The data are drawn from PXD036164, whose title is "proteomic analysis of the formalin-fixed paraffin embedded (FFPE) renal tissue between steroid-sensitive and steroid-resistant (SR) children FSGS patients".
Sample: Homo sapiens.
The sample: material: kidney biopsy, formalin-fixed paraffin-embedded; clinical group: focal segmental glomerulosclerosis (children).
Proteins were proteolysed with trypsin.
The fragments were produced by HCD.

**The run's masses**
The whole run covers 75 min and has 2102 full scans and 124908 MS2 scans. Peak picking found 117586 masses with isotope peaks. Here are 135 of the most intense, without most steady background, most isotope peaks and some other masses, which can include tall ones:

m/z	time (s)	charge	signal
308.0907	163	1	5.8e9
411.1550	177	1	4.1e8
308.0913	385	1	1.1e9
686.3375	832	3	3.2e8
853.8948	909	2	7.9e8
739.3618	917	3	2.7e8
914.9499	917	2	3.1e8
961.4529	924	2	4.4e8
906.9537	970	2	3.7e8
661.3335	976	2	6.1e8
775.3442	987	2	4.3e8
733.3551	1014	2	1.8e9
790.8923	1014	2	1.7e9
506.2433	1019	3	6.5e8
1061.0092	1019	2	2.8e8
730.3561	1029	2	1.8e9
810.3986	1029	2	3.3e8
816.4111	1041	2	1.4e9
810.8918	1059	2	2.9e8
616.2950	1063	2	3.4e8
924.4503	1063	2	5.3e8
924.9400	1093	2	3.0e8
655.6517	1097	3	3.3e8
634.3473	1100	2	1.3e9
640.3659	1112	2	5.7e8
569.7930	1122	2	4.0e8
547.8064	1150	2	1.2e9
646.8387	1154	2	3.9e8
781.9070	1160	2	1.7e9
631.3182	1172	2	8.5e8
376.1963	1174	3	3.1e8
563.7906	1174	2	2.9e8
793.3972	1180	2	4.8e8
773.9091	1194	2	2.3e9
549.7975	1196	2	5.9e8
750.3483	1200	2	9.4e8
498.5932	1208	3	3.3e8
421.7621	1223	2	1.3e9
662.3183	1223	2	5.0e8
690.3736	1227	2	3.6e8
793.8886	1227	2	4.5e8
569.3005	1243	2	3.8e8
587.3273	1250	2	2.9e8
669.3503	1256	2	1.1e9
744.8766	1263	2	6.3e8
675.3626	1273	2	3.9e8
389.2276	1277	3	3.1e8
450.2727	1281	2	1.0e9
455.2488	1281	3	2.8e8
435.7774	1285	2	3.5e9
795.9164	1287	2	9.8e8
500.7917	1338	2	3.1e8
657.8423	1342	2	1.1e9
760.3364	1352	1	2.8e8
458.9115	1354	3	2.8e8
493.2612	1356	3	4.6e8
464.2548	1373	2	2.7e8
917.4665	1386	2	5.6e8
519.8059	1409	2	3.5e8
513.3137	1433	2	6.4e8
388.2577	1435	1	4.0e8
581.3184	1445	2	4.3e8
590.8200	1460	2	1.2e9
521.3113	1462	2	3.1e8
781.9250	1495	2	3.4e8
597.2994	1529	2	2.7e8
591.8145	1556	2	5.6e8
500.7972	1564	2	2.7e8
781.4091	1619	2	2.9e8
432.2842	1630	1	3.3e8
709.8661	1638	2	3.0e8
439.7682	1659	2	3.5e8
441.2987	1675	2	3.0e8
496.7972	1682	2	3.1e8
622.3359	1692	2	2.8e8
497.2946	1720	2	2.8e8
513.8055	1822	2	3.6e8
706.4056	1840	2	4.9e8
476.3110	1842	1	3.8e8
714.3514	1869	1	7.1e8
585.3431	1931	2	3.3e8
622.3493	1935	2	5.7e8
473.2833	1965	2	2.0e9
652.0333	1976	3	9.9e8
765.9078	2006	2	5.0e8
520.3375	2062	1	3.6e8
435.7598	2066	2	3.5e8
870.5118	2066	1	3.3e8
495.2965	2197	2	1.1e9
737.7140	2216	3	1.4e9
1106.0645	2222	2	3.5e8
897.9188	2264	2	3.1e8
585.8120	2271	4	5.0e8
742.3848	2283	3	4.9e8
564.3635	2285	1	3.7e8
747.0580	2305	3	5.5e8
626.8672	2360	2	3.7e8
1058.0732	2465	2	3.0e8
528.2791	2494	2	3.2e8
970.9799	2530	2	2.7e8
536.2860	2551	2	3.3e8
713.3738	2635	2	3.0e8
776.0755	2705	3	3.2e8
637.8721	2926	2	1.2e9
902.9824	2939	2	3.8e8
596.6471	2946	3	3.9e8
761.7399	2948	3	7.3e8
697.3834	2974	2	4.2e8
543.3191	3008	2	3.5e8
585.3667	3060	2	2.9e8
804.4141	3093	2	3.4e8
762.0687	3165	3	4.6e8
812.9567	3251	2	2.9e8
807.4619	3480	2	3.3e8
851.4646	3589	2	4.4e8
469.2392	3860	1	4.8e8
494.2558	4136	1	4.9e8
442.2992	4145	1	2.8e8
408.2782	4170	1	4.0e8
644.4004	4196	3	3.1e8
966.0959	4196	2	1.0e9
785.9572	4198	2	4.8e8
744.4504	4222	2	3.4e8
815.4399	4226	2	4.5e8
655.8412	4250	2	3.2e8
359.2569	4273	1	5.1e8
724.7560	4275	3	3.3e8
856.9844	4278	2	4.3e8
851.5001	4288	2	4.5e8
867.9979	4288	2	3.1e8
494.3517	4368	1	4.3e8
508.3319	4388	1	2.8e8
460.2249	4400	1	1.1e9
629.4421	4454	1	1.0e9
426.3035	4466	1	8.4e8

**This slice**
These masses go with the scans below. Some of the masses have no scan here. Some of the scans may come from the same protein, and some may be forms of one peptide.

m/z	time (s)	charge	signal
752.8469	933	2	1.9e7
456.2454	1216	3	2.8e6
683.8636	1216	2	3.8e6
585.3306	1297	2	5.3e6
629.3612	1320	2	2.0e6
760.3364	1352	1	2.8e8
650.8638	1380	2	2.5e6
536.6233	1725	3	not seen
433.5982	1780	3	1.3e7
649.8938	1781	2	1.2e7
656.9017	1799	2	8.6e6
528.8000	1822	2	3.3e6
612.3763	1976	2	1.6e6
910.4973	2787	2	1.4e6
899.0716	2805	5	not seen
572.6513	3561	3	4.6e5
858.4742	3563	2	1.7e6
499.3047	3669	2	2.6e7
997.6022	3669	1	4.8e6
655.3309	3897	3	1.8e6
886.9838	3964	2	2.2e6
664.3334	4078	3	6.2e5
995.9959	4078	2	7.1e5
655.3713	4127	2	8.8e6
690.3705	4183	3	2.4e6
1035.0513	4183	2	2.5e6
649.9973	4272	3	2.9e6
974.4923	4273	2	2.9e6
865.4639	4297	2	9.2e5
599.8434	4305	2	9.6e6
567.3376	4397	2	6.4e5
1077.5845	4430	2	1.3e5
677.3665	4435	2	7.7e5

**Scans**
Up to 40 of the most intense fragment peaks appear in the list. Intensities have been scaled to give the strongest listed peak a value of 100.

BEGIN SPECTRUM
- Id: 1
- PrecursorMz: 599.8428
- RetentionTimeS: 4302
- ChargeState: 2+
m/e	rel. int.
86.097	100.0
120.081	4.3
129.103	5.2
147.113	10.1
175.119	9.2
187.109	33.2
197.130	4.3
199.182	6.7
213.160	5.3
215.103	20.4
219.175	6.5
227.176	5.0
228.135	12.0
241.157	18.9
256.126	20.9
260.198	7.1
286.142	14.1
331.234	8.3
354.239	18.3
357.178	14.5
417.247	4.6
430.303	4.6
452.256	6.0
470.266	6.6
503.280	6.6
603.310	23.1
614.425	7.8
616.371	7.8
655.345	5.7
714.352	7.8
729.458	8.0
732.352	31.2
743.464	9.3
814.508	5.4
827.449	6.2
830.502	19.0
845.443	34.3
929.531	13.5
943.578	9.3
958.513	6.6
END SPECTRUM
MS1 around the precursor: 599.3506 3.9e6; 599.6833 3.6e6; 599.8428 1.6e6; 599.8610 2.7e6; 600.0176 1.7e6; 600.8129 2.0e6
Assignments: y1 +R at 175.12 | y3 +LE at 417.25 | y5 +GE at 603.31 | y6 +E at 732.35 | y7 +L at 845.44 | y8 +I at 958.51 | b2 +(fo)-LV at 241.16 | b3 +I at 354.24 | y6-H2O at 714.35 | a2 at 213.16 | int IL-CO at 199.18 | int IL at 227.18 | imm L/I at 86.10
Assignment: (fo)-LVILEGELER - strong, 85%

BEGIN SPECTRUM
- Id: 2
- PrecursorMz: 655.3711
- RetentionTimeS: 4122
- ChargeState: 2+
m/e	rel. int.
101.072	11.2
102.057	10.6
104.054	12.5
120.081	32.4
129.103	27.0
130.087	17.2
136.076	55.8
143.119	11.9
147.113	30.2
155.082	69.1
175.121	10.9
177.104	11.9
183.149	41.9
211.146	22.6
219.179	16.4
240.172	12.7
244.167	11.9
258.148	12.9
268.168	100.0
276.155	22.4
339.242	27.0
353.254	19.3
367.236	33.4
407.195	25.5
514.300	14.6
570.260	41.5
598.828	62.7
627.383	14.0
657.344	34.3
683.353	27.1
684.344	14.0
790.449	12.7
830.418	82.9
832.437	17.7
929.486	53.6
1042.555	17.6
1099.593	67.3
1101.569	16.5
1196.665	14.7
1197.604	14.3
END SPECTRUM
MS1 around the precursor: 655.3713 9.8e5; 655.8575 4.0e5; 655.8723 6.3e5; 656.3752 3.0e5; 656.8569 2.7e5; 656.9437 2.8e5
Assignments: y1 +K at 147.11 | y2 +E at 276.16 | y3 +M at 407.20 | y4 +Y at 570.26 | y5 +L at 683.35 | y6 +F at 830.42 | y7 +V at 929.49 | y8 +L at 1042.56 | y9 +G at 1099.59 | y10 +P at 1196.67 | y10²⁺ at 598.83 | b2 +LP at 211.15 | b3 +G at 268.17 | b6 +LVF at 627.38 | y1-H2O at 129.10 | y1-NH3 at 130.09 | y2-H2O at 258.15 | a2 at 183.15 | a3 at 240.17 | int PG at 155.08 | int PGLV at 367.24 | imm E at 102.06 | imm M at 104.05 | imm F at 120.08 | imm Y at 136.08
Assignment: LPGLVFLYMEK - very strong, 99%

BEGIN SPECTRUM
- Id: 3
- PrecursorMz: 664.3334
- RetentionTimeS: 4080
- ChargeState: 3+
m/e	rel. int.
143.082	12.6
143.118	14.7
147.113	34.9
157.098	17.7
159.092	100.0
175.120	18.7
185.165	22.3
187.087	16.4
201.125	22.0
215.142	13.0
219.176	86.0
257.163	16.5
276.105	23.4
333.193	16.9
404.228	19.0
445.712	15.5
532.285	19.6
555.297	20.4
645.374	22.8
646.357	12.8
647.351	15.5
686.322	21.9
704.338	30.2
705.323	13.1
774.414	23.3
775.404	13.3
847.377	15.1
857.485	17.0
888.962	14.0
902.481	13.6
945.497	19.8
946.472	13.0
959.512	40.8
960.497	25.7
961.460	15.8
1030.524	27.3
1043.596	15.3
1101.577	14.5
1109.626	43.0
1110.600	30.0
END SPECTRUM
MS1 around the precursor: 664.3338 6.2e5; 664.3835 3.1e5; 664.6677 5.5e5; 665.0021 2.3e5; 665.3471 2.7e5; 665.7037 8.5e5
Assignments: y1 +K at 147.11 | y2 +W at 333.19 | y3 +A at 404.23 | y4 +Q at 532.29 | y5 +L at 645.37 | y6 +E at 774.41 | y7 +Q at 902.48 | y8 +G at 959.51 | y9 +A at 1030.52 | y10 +A at 1101.58 | b2 +(carb)-TM at 276.11 | b6 at 704.34 | b8 +WA at 961.46 | b6-H2O at 686.32 | int AA at 143.08 | int SL at 201.13 | imm W at 159.09
Assignment: (carb)-TMLDSLWAAGQELQAWK - moderate, 75%

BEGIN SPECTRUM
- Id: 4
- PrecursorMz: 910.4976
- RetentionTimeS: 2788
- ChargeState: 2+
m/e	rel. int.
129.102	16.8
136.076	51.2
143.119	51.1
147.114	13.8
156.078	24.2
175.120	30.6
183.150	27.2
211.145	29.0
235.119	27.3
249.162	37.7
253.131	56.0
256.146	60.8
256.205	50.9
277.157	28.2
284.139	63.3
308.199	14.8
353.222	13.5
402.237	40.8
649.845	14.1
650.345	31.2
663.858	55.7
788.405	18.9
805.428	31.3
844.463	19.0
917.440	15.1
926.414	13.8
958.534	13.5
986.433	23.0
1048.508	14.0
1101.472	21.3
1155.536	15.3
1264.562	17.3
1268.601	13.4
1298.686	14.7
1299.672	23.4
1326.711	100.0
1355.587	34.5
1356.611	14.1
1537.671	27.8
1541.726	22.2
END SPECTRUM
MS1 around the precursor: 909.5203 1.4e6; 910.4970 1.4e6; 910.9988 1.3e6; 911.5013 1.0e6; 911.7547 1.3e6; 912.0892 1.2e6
Assignments: y1 +K at 147.11 | y4 +PGT at 402.24 | y9 at 844.46 | y14 at 1326.71 | y14²⁺ at 663.86 | y16²⁺ +PW at 805.43 | b2 +PL at 211.15 | b3 +P at 308.20 | y1-H2O at 129.10 | a2 at 183.15
Assignment: PLPWPGNTLGQVGTPGTK - strong, 90%

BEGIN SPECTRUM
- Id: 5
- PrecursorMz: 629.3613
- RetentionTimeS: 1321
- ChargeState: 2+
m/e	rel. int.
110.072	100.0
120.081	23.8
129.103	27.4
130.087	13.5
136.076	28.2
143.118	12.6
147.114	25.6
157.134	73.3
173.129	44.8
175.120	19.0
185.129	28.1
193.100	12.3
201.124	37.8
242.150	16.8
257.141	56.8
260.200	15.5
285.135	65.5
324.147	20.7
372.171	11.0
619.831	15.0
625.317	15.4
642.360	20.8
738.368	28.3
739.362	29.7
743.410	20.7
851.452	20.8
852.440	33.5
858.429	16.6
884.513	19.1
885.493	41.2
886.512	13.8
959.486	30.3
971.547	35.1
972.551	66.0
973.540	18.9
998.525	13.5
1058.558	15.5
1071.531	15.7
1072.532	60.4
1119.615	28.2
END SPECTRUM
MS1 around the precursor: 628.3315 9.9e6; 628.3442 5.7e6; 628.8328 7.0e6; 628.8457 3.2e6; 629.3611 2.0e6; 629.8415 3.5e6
Assignments: none
Assignment: no confident match

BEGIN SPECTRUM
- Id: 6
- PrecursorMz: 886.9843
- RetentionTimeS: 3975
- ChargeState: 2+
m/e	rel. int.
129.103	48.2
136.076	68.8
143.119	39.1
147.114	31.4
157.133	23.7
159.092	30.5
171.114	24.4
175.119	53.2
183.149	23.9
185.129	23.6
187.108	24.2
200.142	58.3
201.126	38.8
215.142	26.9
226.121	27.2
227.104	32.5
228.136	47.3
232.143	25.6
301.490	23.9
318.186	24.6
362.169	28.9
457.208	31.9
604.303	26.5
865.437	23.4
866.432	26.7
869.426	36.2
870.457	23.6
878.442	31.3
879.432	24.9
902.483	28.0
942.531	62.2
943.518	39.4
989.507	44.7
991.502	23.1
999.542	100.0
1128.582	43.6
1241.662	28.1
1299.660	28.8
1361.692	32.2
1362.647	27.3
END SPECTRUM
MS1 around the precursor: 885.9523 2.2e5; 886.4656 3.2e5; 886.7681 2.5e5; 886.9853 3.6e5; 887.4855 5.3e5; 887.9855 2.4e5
Assignments: y1 +R at 175.12 | y7 at 902.48 | y8 +P at 999.54 | y9 +E at 1128.58 | y10 +L at 1241.66 | b2 +AV at 171.11 | b3 +F at 318.19 | b12 at 1299.66 | a2 at 143.12 | parent-NH3²⁺ at 878.44 | int FVD at 362.17
Assignment: AVFVDLEPTVIDE(cam)IR - weak, 40%; alternatively AVFVDLEPTVID(cam)EIR - very weak, 30%
Localization is not certain.

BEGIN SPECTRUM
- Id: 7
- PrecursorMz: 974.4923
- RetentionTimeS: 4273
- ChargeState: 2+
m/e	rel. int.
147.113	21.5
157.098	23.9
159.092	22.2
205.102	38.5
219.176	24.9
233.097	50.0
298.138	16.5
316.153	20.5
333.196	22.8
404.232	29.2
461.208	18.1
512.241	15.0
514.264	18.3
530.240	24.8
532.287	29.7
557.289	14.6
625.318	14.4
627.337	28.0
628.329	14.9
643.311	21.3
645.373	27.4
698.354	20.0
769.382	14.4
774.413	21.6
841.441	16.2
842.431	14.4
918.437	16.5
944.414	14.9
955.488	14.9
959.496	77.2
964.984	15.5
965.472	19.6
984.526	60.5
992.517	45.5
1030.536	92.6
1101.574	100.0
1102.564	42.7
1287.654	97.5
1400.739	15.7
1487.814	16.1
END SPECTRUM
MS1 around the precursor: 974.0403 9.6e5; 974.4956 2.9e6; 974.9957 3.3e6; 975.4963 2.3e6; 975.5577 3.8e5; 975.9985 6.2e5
Assignments: y1 +K at 147.11 | y2 +W at 333.20 | y3 +A at 404.23 | y4 +Q at 532.29 | y5 +L at 645.37 | y6 +E at 774.41 | y8 +GQ at 959.50 | y9 +A at 1030.54 | y10 +A at 1101.57 | y11 +W at 1287.65 | y12 +L at 1400.74 | b2 +TM at 233.10 | b4 +LD at 461.21 | b8 at 918.44 | b6-H2O at 643.31 | a2 at 205.10 | parent-H2O²⁺ at 965.47 | int LDS at 316.15 | imm W at 159.09
Assignment: TMLDSLWAAGQELQAWK - very strong, 99%

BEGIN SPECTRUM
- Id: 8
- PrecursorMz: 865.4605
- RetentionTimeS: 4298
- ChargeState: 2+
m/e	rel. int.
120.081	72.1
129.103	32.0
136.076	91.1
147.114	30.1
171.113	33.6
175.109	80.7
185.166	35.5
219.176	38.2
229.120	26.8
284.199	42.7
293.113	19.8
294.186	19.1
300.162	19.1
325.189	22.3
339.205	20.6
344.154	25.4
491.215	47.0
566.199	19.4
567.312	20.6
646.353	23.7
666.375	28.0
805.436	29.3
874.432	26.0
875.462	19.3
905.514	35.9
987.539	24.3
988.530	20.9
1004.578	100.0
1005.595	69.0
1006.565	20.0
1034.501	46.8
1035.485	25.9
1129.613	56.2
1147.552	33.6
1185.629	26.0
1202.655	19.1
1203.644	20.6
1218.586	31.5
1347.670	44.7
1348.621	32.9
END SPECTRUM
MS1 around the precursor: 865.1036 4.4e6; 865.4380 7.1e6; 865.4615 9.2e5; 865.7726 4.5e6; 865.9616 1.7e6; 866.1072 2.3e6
Assignments: y1 +K at 147.11 | y2 +F at 294.19 | y7 at 874.43 | y9 +LC(cam) at 1147.55 | y10 +A at 1218.59 | b2 +IG at 171.11 | b3 +L at 284.20 | y1-H2O at 129.10 | imm F at 120.08
Assignment: IGLVEALC(cam)GFQFTFK - very strong, 98%

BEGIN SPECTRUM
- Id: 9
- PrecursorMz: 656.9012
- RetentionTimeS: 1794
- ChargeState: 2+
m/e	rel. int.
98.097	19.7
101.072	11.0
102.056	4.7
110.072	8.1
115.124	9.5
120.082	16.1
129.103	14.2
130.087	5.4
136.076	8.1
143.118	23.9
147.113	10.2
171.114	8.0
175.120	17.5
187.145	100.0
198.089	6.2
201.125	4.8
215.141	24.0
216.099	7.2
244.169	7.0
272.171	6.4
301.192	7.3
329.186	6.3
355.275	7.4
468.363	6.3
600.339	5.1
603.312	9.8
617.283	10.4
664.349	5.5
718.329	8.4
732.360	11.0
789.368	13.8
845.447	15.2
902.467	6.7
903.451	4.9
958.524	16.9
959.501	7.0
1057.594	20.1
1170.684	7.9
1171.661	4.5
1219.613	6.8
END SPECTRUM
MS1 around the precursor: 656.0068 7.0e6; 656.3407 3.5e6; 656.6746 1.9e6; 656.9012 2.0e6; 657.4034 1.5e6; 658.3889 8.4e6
Against scan 1, the neutral mass is about 114.12 Da heavier. The peaks in common include scan 1's y1, y5, y6, y7 and y8. Shifted by that mass: scan 1's b2 to 355.28 (b3 here), b3 to 468.36 (b4 here).
Assignments: y1 +R at 175.12 | y5 at 603.31 | y6 +E at 732.36 | y7 +L at 845.45 | y8 +I at 958.52 | y9 +V at 1057.59 | y10 +L at 1170.68 | b3 +K(me)LV at 355.28 | b4 +I at 468.36 | a1 at 115.12 | imm E at 102.06
Assignment: K(me)LVILEGELER - strong, 90%

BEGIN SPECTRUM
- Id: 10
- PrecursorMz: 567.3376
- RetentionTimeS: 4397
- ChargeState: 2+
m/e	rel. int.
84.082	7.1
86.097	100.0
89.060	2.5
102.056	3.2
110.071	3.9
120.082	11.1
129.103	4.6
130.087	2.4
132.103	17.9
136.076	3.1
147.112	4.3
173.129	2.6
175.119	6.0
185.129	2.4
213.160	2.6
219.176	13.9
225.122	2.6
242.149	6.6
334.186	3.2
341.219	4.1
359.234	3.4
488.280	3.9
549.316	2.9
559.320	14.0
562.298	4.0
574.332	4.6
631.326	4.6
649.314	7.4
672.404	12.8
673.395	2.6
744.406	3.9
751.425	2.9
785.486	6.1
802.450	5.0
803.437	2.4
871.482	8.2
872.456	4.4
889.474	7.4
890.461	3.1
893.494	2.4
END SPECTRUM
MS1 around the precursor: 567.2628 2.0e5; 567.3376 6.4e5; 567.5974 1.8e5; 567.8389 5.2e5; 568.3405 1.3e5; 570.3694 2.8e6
Assignments: y1 +L at 132.10 | y8 at 893.49 | b5 at 574.33 | b7 +LD at 802.45 | b8 +S at 889.47 | b8-H2O at 871.48 | a2 at 213.16 | int PVH at 334.19 | int PVHLD at 562.30 | imm L/I at 86.10 | imm H at 110.07
Assignment: (fo)-LVPVHLDSIL - strong, 90%

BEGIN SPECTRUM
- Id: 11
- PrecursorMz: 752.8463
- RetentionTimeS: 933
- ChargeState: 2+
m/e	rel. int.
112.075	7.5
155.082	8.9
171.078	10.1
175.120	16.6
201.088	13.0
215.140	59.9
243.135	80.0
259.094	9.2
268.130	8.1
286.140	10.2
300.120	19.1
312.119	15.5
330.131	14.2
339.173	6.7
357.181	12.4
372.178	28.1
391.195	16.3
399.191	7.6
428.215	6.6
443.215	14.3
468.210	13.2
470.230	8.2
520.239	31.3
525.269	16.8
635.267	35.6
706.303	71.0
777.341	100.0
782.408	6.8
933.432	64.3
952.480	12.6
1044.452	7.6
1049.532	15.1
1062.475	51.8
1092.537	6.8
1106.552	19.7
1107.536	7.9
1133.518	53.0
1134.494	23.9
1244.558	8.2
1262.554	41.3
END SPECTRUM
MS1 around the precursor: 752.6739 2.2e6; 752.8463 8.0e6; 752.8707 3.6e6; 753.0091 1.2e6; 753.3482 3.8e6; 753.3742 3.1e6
Assignments: y1 +R at 175.12 | y3 +SE at 391.20 | y4 +E at 520.24 | y5 +D at 635.27 | y6 +A at 706.30 | y7 +A at 777.34 | y8 +K(fo) at 933.43 | y9 +E at 1062.48 | y10 +A at 1133.52 | y11 +E at 1262.55 | b2 +LE at 243.14 | b3 +E at 372.18 | b4 +A at 443.22 | a2 at 215.14 | int EA at 201.09 | int EE at 259.09 | int EK(fo)-H2O at 268.13 | int EK(fo) at 286.14 | int EEA-H2O at 312.12 | int EEA at 330.13 | int AEK(fo) at 357.18 | int AEK(fo)A at 428.22
Assignment: LEEAEK(fo)AADESER - strong, 90%

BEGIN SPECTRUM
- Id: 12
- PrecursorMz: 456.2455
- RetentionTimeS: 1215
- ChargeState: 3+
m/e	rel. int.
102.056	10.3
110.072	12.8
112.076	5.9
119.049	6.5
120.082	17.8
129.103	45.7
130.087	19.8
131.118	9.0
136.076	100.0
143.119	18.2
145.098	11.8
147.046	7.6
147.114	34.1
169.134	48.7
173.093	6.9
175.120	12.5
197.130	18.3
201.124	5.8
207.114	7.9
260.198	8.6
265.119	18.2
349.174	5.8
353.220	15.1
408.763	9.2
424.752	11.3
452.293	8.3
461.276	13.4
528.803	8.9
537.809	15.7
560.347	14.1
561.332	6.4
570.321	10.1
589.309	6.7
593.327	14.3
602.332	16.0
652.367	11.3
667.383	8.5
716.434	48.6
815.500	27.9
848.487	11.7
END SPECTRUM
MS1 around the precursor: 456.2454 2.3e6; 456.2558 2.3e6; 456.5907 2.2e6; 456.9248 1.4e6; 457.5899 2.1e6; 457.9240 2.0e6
Assignments: y1 +K at 147.11 | y3 +SD at 349.17 | y7²⁺ at 408.76 | y9²⁺ +EE at 537.81 | y10²⁺ +E at 602.33 | y1-H2O at 129.10 | y1-NH3 at 130.09 | y9-H2O²⁺ at 528.80 | y10-H2O²⁺ at 593.33 | a2 at 265.12 | imm E at 102.06 | imm Y at 136.08
Assignment: YEEEIKLLSDK - very strong, 99%

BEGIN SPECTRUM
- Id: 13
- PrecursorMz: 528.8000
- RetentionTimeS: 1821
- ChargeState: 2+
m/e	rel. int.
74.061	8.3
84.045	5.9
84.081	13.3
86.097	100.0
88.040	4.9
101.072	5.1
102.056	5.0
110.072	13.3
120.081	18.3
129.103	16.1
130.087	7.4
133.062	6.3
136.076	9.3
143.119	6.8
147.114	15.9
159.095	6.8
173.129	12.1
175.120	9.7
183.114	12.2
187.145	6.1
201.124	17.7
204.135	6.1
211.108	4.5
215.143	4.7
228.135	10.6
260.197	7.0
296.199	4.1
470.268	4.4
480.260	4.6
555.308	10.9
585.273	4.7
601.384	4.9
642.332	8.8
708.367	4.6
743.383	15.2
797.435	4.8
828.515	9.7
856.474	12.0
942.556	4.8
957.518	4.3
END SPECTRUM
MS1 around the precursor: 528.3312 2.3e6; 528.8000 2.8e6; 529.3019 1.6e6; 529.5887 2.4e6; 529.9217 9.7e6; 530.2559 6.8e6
Assignments: y1 +R at 175.12 | y4 +PWP at 555.31 | y5 +S at 642.33 | y6 +T at 743.38 | y7 +L at 856.47 | y8 +T at 957.52 | b2 +VT at 201.12 | b2-H2O at 183.11 | b3-H2O at 296.20 | a2 at 173.13 | imm T at 74.06 | imm L/I at 86.10
Assignment: VTLTSPWPR - very strong, 99%

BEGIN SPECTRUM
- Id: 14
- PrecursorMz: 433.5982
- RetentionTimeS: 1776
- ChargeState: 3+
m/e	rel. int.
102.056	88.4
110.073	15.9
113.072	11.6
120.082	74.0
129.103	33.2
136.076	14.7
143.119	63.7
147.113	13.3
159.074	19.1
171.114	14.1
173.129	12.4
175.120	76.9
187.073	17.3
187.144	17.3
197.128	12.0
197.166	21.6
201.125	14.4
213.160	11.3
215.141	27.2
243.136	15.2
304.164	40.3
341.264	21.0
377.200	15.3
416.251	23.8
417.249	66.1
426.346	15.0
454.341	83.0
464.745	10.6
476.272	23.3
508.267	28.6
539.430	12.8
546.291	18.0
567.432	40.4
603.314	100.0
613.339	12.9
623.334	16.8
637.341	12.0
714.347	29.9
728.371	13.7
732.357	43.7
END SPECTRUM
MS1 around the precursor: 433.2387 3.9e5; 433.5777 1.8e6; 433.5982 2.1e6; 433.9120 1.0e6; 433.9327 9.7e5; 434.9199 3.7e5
Compared with scan 9, this peptide measures about 14.02 Da lighter. The peaks in common include scan 9's y1, y5 and y6. Shifted by that mass: scan 9's b4 to 454.34.
Assignments: y1 +R at 175.12 | y2 +E at 304.16 | y3 +L at 417.25 | y4 +E at 546.29 | y5 +G at 603.31 | y6 +E at 732.36 | b4 at 454.34 | b5 +L at 567.43 | y6-H2O at 714.35 | a4 at 426.35 | a5 at 539.43 | int EG at 187.07 | int LV at 213.16 | int LE-CO at 215.14 | int LE at 243.14 | imm E at 102.06
Assignment: KLVILEGELER - very strong, 99%

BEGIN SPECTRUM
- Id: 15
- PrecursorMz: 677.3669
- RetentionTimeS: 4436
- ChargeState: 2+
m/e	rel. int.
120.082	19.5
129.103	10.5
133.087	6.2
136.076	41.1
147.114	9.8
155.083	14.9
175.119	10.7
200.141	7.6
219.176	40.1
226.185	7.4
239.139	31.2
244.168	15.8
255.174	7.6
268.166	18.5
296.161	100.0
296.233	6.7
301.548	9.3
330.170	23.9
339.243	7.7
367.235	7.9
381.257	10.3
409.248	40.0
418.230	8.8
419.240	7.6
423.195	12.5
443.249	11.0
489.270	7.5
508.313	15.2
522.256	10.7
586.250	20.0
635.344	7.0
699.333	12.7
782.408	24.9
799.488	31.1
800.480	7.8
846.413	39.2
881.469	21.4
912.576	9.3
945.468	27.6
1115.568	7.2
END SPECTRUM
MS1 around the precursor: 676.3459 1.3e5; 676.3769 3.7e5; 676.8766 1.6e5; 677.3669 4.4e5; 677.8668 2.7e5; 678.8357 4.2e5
Assignments: y1 +K at 147.11 | y3 +M(ox)E at 423.20 | y4 +Y at 586.25 | y5 +L at 699.33 | y6 +F at 846.41 | y7 +V at 945.47 | y9 +GL at 1115.57 | b2 +(fo)-LP at 239.14 | b3 +G at 296.16 | b4 +L at 409.25 | b5 +V at 508.31 | y1-H2O at 129.10 | y4-CH4SO at 522.26 | y5-CH4SO at 635.34 | y6-CH4SO at 782.41 | a3 at 268.17 | int PG at 155.08 | int PGLV at 367.24 | imm F at 120.08 | imm Y at 136.08
Assignment: (fo)-LPGLVFLYM(ox)EK - strong, 90%

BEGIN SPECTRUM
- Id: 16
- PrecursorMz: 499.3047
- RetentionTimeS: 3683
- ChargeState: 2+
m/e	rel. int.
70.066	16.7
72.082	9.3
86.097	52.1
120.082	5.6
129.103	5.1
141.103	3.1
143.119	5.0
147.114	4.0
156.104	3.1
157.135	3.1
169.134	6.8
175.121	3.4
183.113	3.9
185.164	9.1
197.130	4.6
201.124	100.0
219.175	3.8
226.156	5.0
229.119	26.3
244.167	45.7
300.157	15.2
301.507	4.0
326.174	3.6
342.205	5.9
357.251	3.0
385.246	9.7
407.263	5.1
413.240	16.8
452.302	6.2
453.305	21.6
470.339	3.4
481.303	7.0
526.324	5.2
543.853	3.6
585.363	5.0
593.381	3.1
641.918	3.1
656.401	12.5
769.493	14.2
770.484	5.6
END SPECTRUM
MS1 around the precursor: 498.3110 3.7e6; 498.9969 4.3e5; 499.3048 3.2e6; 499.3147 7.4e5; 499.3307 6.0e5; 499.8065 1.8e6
Assignments: y1 +K at 147.11 | y2 +P at 244.17 | y3 +I at 357.25 | y4 +L at 470.34 | y5 +D at 585.36 | y6 +A at 656.40 | y7²⁺ +L at 385.25 | b2 +DI at 229.12 | b3 +L at 342.21 | b4 +A at 413.24 | y1-H2O at 129.10 | y2-H2O at 226.16 | y4-NH3 at 453.31 | a2 at 201.12 | int LAD at 300.16 | imm P at 70.07 | imm L/I at 86.10
Assignment: DILADLIPK - very strong, 99%

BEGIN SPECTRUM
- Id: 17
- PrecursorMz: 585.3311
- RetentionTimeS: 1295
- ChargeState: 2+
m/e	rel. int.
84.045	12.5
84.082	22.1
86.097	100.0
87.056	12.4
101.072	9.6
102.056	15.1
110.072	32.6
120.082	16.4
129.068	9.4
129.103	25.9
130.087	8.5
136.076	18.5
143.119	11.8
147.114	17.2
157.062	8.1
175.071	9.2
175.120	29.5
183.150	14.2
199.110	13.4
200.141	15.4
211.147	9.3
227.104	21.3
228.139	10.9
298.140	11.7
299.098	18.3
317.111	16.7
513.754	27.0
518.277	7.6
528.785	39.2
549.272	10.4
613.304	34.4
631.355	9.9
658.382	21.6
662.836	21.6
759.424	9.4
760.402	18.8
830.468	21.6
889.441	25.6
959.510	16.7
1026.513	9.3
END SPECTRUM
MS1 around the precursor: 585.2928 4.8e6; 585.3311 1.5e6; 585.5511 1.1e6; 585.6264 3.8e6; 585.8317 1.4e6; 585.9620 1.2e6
Assignments: none
Assignment: unknown

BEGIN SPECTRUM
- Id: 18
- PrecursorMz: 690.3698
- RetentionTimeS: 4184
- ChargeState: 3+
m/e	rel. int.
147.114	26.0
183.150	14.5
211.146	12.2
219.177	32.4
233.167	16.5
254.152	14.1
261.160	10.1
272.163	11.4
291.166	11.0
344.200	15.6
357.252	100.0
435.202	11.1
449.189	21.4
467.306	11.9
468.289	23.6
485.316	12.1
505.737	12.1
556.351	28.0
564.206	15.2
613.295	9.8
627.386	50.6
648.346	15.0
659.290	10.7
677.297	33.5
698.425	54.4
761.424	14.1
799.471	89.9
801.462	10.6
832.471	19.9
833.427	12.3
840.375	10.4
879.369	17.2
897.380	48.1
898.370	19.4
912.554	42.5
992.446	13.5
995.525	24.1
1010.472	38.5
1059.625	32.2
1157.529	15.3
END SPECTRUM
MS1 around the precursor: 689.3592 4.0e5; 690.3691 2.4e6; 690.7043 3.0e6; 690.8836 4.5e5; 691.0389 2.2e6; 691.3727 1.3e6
Assignments: y1 +K at 147.11 | y3 +PL at 357.25 | y4 +Q at 485.32 | y5 +A at 556.35 | y6 +A at 627.39 | y7 +A at 698.43 | y8 +T at 799.47 | y9 +L at 912.55 | y10 +F at 1059.63 | b7 at 564.21 | b8 +L at 677.30 | b10 +YG at 897.38 | b11 +L at 1010.47 | b12 +F at 1157.53 | y4-NH3 at 468.29 | b8-CH4SO at 613.30 | b8-H2O at 659.29 | b10-H2O at 879.37 | b11-H2O at 992.45 | int PL-CO at 183.15 | int PL at 211.15 | int LF-CO at 233.17 | int LF at 261.16
Assignment: M(ox)GGSSGALYGLFLTAAAQPLK - very strong, 99%

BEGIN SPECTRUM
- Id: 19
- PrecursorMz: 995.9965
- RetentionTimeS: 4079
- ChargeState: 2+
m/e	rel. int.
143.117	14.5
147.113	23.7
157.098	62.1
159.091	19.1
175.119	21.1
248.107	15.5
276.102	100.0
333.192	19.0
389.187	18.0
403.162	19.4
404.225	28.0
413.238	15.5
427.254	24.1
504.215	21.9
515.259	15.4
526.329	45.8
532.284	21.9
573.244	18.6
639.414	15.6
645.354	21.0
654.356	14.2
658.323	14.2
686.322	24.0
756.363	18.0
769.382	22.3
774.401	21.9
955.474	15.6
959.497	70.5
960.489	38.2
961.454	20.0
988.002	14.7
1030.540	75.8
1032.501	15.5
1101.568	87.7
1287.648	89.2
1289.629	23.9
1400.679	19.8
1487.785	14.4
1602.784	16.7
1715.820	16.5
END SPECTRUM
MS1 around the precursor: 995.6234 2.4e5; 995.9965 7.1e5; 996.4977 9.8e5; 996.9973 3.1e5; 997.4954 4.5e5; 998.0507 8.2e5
Against scan 7, the neutral mass is about 43.01 Da heavier. The peaks in common include that scan's y2, y3, y4, y6, y8, y9, y10 and y11. Moved by the same mass: scan 7's b2 to 276.10, b4 to 504.22, b8 to 961.45.
Assignments: y1 +K at 147.11 | y2 +W at 333.19 | y3 +A at 404.23 | y4 +Q at 532.28 | y6 +EL at 774.40 | y8 +GQ at 959.50 | y9 +A at 1030.54 | y10 +A at 1101.57 | y11 +W at 1287.65 | y13 +SL at 1487.79 | y14 +D at 1602.78 | b2 +(carb)-TM at 276.10 | b3 +L at 389.19 | b4 +D at 504.22 | b8 at 961.45 | b9 +A at 1032.50 | y4-NH3 at 515.26 | b5-H2O at 573.24 | b6-H2O at 686.32 | a2 at 248.11 | imm W at 159.09
Assignment: (carb)-TMLDSLWAAGQELQAWK - moderate, 70%

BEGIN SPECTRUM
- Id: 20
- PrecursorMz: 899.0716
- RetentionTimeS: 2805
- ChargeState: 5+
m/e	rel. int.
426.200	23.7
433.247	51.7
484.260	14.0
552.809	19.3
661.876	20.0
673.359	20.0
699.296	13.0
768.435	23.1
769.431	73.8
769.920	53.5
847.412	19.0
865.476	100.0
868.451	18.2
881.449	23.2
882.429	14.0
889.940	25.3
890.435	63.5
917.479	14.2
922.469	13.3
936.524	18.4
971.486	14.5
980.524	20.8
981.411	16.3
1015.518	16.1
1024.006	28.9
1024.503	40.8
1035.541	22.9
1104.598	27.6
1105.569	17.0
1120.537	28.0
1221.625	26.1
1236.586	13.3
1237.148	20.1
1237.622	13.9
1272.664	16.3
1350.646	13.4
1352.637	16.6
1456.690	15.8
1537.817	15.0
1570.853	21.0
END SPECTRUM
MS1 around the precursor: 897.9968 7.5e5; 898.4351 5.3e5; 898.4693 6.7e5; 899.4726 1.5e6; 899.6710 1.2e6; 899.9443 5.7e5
Assignments: none
Assignment: unidentified

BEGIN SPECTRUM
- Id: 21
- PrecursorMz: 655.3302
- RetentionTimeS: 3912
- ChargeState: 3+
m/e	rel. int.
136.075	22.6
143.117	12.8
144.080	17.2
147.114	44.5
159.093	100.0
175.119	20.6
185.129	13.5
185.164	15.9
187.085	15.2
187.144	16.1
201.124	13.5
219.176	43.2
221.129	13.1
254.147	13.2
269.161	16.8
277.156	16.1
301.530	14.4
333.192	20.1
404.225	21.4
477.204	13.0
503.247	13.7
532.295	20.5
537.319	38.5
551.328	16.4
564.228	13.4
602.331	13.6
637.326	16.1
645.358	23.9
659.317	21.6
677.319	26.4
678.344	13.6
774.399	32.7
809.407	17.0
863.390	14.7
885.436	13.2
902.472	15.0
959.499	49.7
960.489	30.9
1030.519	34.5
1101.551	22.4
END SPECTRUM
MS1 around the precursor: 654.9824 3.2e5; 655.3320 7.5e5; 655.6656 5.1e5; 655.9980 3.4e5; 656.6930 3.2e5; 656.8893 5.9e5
Compared with scan 7, this peptide measures about 16.00 Da heavier. Shared peaks include that scan's y1, y2, y3, y4, y6, y8, y9 and y10. Moved by the same mass: that scan's b4 to 477.20.
Assignments: y1 +K at 147.11 | y2 +W at 333.19 | y3 +A at 404.23 | y4 +Q at 532.30 | y6 +EL at 774.40 | y7 +Q at 902.47 | y8 +G at 959.50 | y9 +A at 1030.52 | y10 +A at 1101.55 | b4 at 477.20 | b5 +S at 564.23 | b6 +L at 677.32 | b7 +W at 863.39 | y7-NH3 at 885.44 | b6-H2O at 659.32 | int SL at 201.12 | imm W at 159.09
Assignment: TM(ox)LDSLWAAGQELQAWK - very strong, 99%

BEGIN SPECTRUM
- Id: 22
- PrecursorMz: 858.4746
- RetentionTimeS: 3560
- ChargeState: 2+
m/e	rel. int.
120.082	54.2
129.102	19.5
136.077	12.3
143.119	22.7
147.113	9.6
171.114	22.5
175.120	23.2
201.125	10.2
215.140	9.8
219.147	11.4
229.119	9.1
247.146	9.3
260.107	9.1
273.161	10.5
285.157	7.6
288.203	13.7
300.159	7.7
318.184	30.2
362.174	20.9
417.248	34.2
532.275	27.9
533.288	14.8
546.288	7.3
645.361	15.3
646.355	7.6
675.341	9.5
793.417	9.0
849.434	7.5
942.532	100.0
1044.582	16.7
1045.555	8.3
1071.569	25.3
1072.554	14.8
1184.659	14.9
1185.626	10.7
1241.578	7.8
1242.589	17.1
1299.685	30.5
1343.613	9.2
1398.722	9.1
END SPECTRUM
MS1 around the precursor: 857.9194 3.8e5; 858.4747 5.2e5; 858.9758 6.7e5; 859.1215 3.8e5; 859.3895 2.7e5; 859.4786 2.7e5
Assignments: y1 +R at 175.12 | y2 +I at 288.20 | y8 at 942.53 | y12 at 1398.72 | b2 +AV at 171.11 | b3 +F at 318.18 | b4 +V at 417.25 | b5 +D at 532.28 | b6 +L at 645.36 | b10 at 1071.57 | b11 +I at 1184.66 | b12 +D at 1299.69 | a2 at 143.12 | int TV at 201.13 | int DL at 229.12 | int VF at 247.15 | int FVD at 362.17 | imm F at 120.08
Assignment: AVFVDLEPTVIDEIR - very strong, 99%

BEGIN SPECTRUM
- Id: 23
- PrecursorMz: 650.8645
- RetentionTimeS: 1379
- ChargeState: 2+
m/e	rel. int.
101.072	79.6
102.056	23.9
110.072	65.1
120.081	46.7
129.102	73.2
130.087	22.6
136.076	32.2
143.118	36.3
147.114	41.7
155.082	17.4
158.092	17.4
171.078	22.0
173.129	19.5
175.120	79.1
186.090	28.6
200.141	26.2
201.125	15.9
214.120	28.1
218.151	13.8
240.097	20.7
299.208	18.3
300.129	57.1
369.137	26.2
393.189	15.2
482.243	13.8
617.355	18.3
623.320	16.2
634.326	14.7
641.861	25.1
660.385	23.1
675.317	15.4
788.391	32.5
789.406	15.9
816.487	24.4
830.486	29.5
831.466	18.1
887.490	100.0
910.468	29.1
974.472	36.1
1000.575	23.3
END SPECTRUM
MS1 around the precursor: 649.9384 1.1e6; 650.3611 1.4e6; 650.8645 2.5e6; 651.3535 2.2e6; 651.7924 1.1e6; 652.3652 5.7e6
Assignments: y1 +K at 147.11 | y2 +A at 218.15 | y6 at 660.39 | y7 +K(fo) at 816.49 | y1-H2O at 129.10 | y1-NH3 at 130.09 | y2-H2O at 200.14 | y2-NH3 at 201.13 | b2-H2O at 240.10 | b3-NH3 at 369.14 | b5-H2O at 623.32 | a1 at 101.07 | parent-H2O²⁺ at 641.86 | imm E at 102.06
Assignment: QEQVK(fo)IESLAK - weak, 40%

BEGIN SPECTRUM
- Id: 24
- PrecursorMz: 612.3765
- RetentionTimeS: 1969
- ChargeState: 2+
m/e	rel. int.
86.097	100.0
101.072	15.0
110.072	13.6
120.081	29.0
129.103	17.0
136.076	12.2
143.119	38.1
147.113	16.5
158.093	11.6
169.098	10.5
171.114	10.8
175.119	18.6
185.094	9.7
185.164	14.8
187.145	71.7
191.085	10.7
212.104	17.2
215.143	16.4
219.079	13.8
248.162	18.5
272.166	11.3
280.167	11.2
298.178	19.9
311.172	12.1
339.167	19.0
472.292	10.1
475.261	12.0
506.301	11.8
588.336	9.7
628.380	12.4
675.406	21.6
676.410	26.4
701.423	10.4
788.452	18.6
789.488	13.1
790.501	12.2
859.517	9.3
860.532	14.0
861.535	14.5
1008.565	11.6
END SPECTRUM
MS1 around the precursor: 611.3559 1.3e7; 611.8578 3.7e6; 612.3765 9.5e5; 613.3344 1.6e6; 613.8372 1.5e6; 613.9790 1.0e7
Assignments: y1 +K at 147.11 | y5 at 588.34 | y6 +L at 701.42 | y9²⁺ +PNV at 506.30 | y1-H2O at 129.10 | a2 at 185.16 | int VPN at 311.17 | imm L/I at 86.10 | imm Q at 101.07
Assignment: IVPNVLLE(me)QGK - very weak, 35%

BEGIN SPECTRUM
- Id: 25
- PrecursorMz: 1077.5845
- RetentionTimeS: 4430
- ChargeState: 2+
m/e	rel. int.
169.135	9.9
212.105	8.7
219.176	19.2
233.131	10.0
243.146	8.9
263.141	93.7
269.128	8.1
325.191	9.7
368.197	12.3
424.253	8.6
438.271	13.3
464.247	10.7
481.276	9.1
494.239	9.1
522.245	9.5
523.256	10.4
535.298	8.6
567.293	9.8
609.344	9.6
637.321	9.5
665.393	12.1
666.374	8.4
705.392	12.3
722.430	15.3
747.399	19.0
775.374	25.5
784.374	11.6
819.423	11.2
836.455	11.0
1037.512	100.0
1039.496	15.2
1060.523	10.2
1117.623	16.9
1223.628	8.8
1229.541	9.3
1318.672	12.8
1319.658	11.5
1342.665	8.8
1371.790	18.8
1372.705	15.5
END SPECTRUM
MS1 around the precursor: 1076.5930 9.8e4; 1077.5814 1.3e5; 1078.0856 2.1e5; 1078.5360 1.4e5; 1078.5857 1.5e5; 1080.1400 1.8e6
Assignments: y2 +PF at 263.14 | y4 +PY at 523.26 | y7 +FGG at 784.37 | y10 +PGV at 1037.51 | y13 +PAL at 1318.67 | b3 +GNP at 269.13 | b4 +V at 368.20 | b5 +L at 481.28 | b6 +Q at 609.34 | b7 +L at 722.43 | b8 +N at 836.46 | b11 +PAL at 1117.62 | b5-NH3 at 464.25 | b7-NH3 at 705.39 | b8-NH3 at 819.42 | int NP at 212.11 | int LNP at 325.19 | int PVLQ at 438.27
Assignment: GNPVLQLNPALPGVFGGPYPF - very strong, 99%

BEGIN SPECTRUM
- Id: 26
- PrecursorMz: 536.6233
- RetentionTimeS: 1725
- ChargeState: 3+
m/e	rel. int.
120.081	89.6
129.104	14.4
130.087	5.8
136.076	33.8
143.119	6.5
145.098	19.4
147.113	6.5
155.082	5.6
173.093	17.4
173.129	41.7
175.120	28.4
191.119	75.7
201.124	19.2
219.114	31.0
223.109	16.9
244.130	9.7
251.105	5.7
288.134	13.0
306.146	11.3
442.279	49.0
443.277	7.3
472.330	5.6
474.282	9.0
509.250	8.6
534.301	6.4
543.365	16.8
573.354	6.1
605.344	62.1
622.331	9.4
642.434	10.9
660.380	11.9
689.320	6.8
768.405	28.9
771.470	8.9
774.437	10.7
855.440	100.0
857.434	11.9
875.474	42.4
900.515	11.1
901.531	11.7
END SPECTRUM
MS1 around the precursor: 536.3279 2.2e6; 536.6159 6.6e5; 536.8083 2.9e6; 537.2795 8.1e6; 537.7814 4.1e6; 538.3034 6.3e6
Assignments: none
Assignment: none found
A peptide near this m/z would explain some peaks: AFSYYGPLR (2+, m/z 537.28): y1 at 175.12 | b2 at 219.11 | b3 at 306.15 | y4 at 442.28 | y5 at 605.34 | y6 at 768.41 | y7 at 855.44

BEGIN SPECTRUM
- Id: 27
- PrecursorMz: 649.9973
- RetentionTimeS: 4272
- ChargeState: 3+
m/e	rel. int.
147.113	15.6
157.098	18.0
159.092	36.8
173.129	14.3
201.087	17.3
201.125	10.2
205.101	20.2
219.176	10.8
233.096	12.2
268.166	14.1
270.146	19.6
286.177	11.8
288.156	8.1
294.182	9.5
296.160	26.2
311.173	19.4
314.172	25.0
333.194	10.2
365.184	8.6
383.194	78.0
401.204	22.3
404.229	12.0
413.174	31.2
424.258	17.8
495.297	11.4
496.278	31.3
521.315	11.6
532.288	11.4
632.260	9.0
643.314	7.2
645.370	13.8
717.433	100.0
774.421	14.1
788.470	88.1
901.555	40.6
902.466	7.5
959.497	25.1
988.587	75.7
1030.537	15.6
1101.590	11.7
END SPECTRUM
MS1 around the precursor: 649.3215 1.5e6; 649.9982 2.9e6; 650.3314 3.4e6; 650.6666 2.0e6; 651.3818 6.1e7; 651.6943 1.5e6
Same neutral mass as scan 7, in a different charge state and at about the same time. The peaks in common include scan 7's y2, y3, y4, y5, y6, y8, y9 and y10.
Assignments: y1 +K at 147.11 | y2 +W at 333.19 | y3 +A at 404.23 | y4 +Q at 532.29 | y5 +L at 645.37 | y6 +E at 774.42 | y7 +Q at 902.47 | y8 +G at 959.50 | y9 +A at 1030.54 | y10 +A at 1101.59 | b2 +TM at 233.10 | b6-H2O at 643.31 | a2 at 205.10 | imm W at 159.09
Assignment: TMLDSLWAAGQELQAWK - very strong, 99%

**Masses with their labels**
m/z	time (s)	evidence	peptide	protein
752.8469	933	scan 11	LEEAEK(fo)AADESER	TPM4 (or a close relative)
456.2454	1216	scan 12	YEEEIKLLSDK	TPM4
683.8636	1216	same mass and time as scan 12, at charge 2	YEEEIKLLSDK	TPM4
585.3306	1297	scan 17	unlabelled	-
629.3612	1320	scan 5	unlabelled	-
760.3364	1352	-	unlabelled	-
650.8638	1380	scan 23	QEQVK(fo)IESLAK (only a guess)	IMMT, if the peptide is right
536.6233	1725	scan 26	unlabelled	-
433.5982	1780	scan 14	KLVILEGELER	TPM4 (or a close relative)
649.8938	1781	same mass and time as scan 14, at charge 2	KLVILEGELER	TPM4 (or a close relative)
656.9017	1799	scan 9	K(me)LVILEGELER	TPM4 (or a close relative)
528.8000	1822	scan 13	VTLTSPWPR	GHDC
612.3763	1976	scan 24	IVPNVLLE(me)QGK (only a guess)	CS, if the peptide is right
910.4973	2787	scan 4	PLPWPGNTLGQVGTPGTK	GHDC
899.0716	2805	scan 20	unlabelled	-
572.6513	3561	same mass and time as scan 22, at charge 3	AVFVDLEPTVIDEIR	TUBA4A
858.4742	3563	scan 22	AVFVDLEPTVIDEIR	TUBA4A
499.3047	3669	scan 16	DILADLIPK	CS
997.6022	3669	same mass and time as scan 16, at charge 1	DILADLIPK	CS
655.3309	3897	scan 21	TM(ox)LDSLWAAGQELQAWK	TKFC
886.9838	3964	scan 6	AVFVDLEPTVIDE(cam)IR (only a guess)	TUBA4A, if the peptide is right
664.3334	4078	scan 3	(carb)-TMLDSLWAAGQELQAWK (uncertain)	TKFC, if the peptide is right
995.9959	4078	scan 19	(carb)-TMLDSLWAAGQELQAWK (uncertain)	TKFC, if the peptide is right
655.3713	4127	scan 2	LPGLVFLYMEK	PRELP
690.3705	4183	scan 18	M(ox)GGSSGALYGLFLTAAAQPLK	TKFC
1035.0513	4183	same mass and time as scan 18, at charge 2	M(ox)GGSSGALYGLFLTAAAQPLK	TKFC
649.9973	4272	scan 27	TMLDSLWAAGQELQAWK	TKFC
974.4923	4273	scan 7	TMLDSLWAAGQELQAWK	TKFC
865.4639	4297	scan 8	IGLVEALC(cam)GFQFTFK	DNAJA2
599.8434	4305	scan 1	(fo)-LVILEGELER	TPM4 (or a close relative)
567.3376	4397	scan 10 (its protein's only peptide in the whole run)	(fo)-LVPVHLDSIL	RNASE6 (rests on one peptide)
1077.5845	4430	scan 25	GNPVLQLNPALPGVFGGPYPF	ATP6V0A1
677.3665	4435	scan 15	(fo)-LPGLVFLYM(ox)EK	PRELP

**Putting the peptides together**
- Scans 1, 9, 11, 12 and 14: 4 peptides of Tropomyosin alpha-4 chain (TPM4, P67936). These scans cover residues 77-89, 132-142 and 185-195 of its 248 residues. 3 of the peptides could also come from a close relative.
- Scans 4 and 13: 2 peptides of GH3 domain-containing protein (GHDC, Q8N2G8). These scans cover residues 154-180 of its 530 residues.
- Scans 7, 18, 21 and 27: 2 peptides of Triokinase/FMN cyclase (TKFC, Q3LXA3). These scans cover residues 443-463 and 494-510 of its 575 residues. Scans 3 and 19 may belong here too.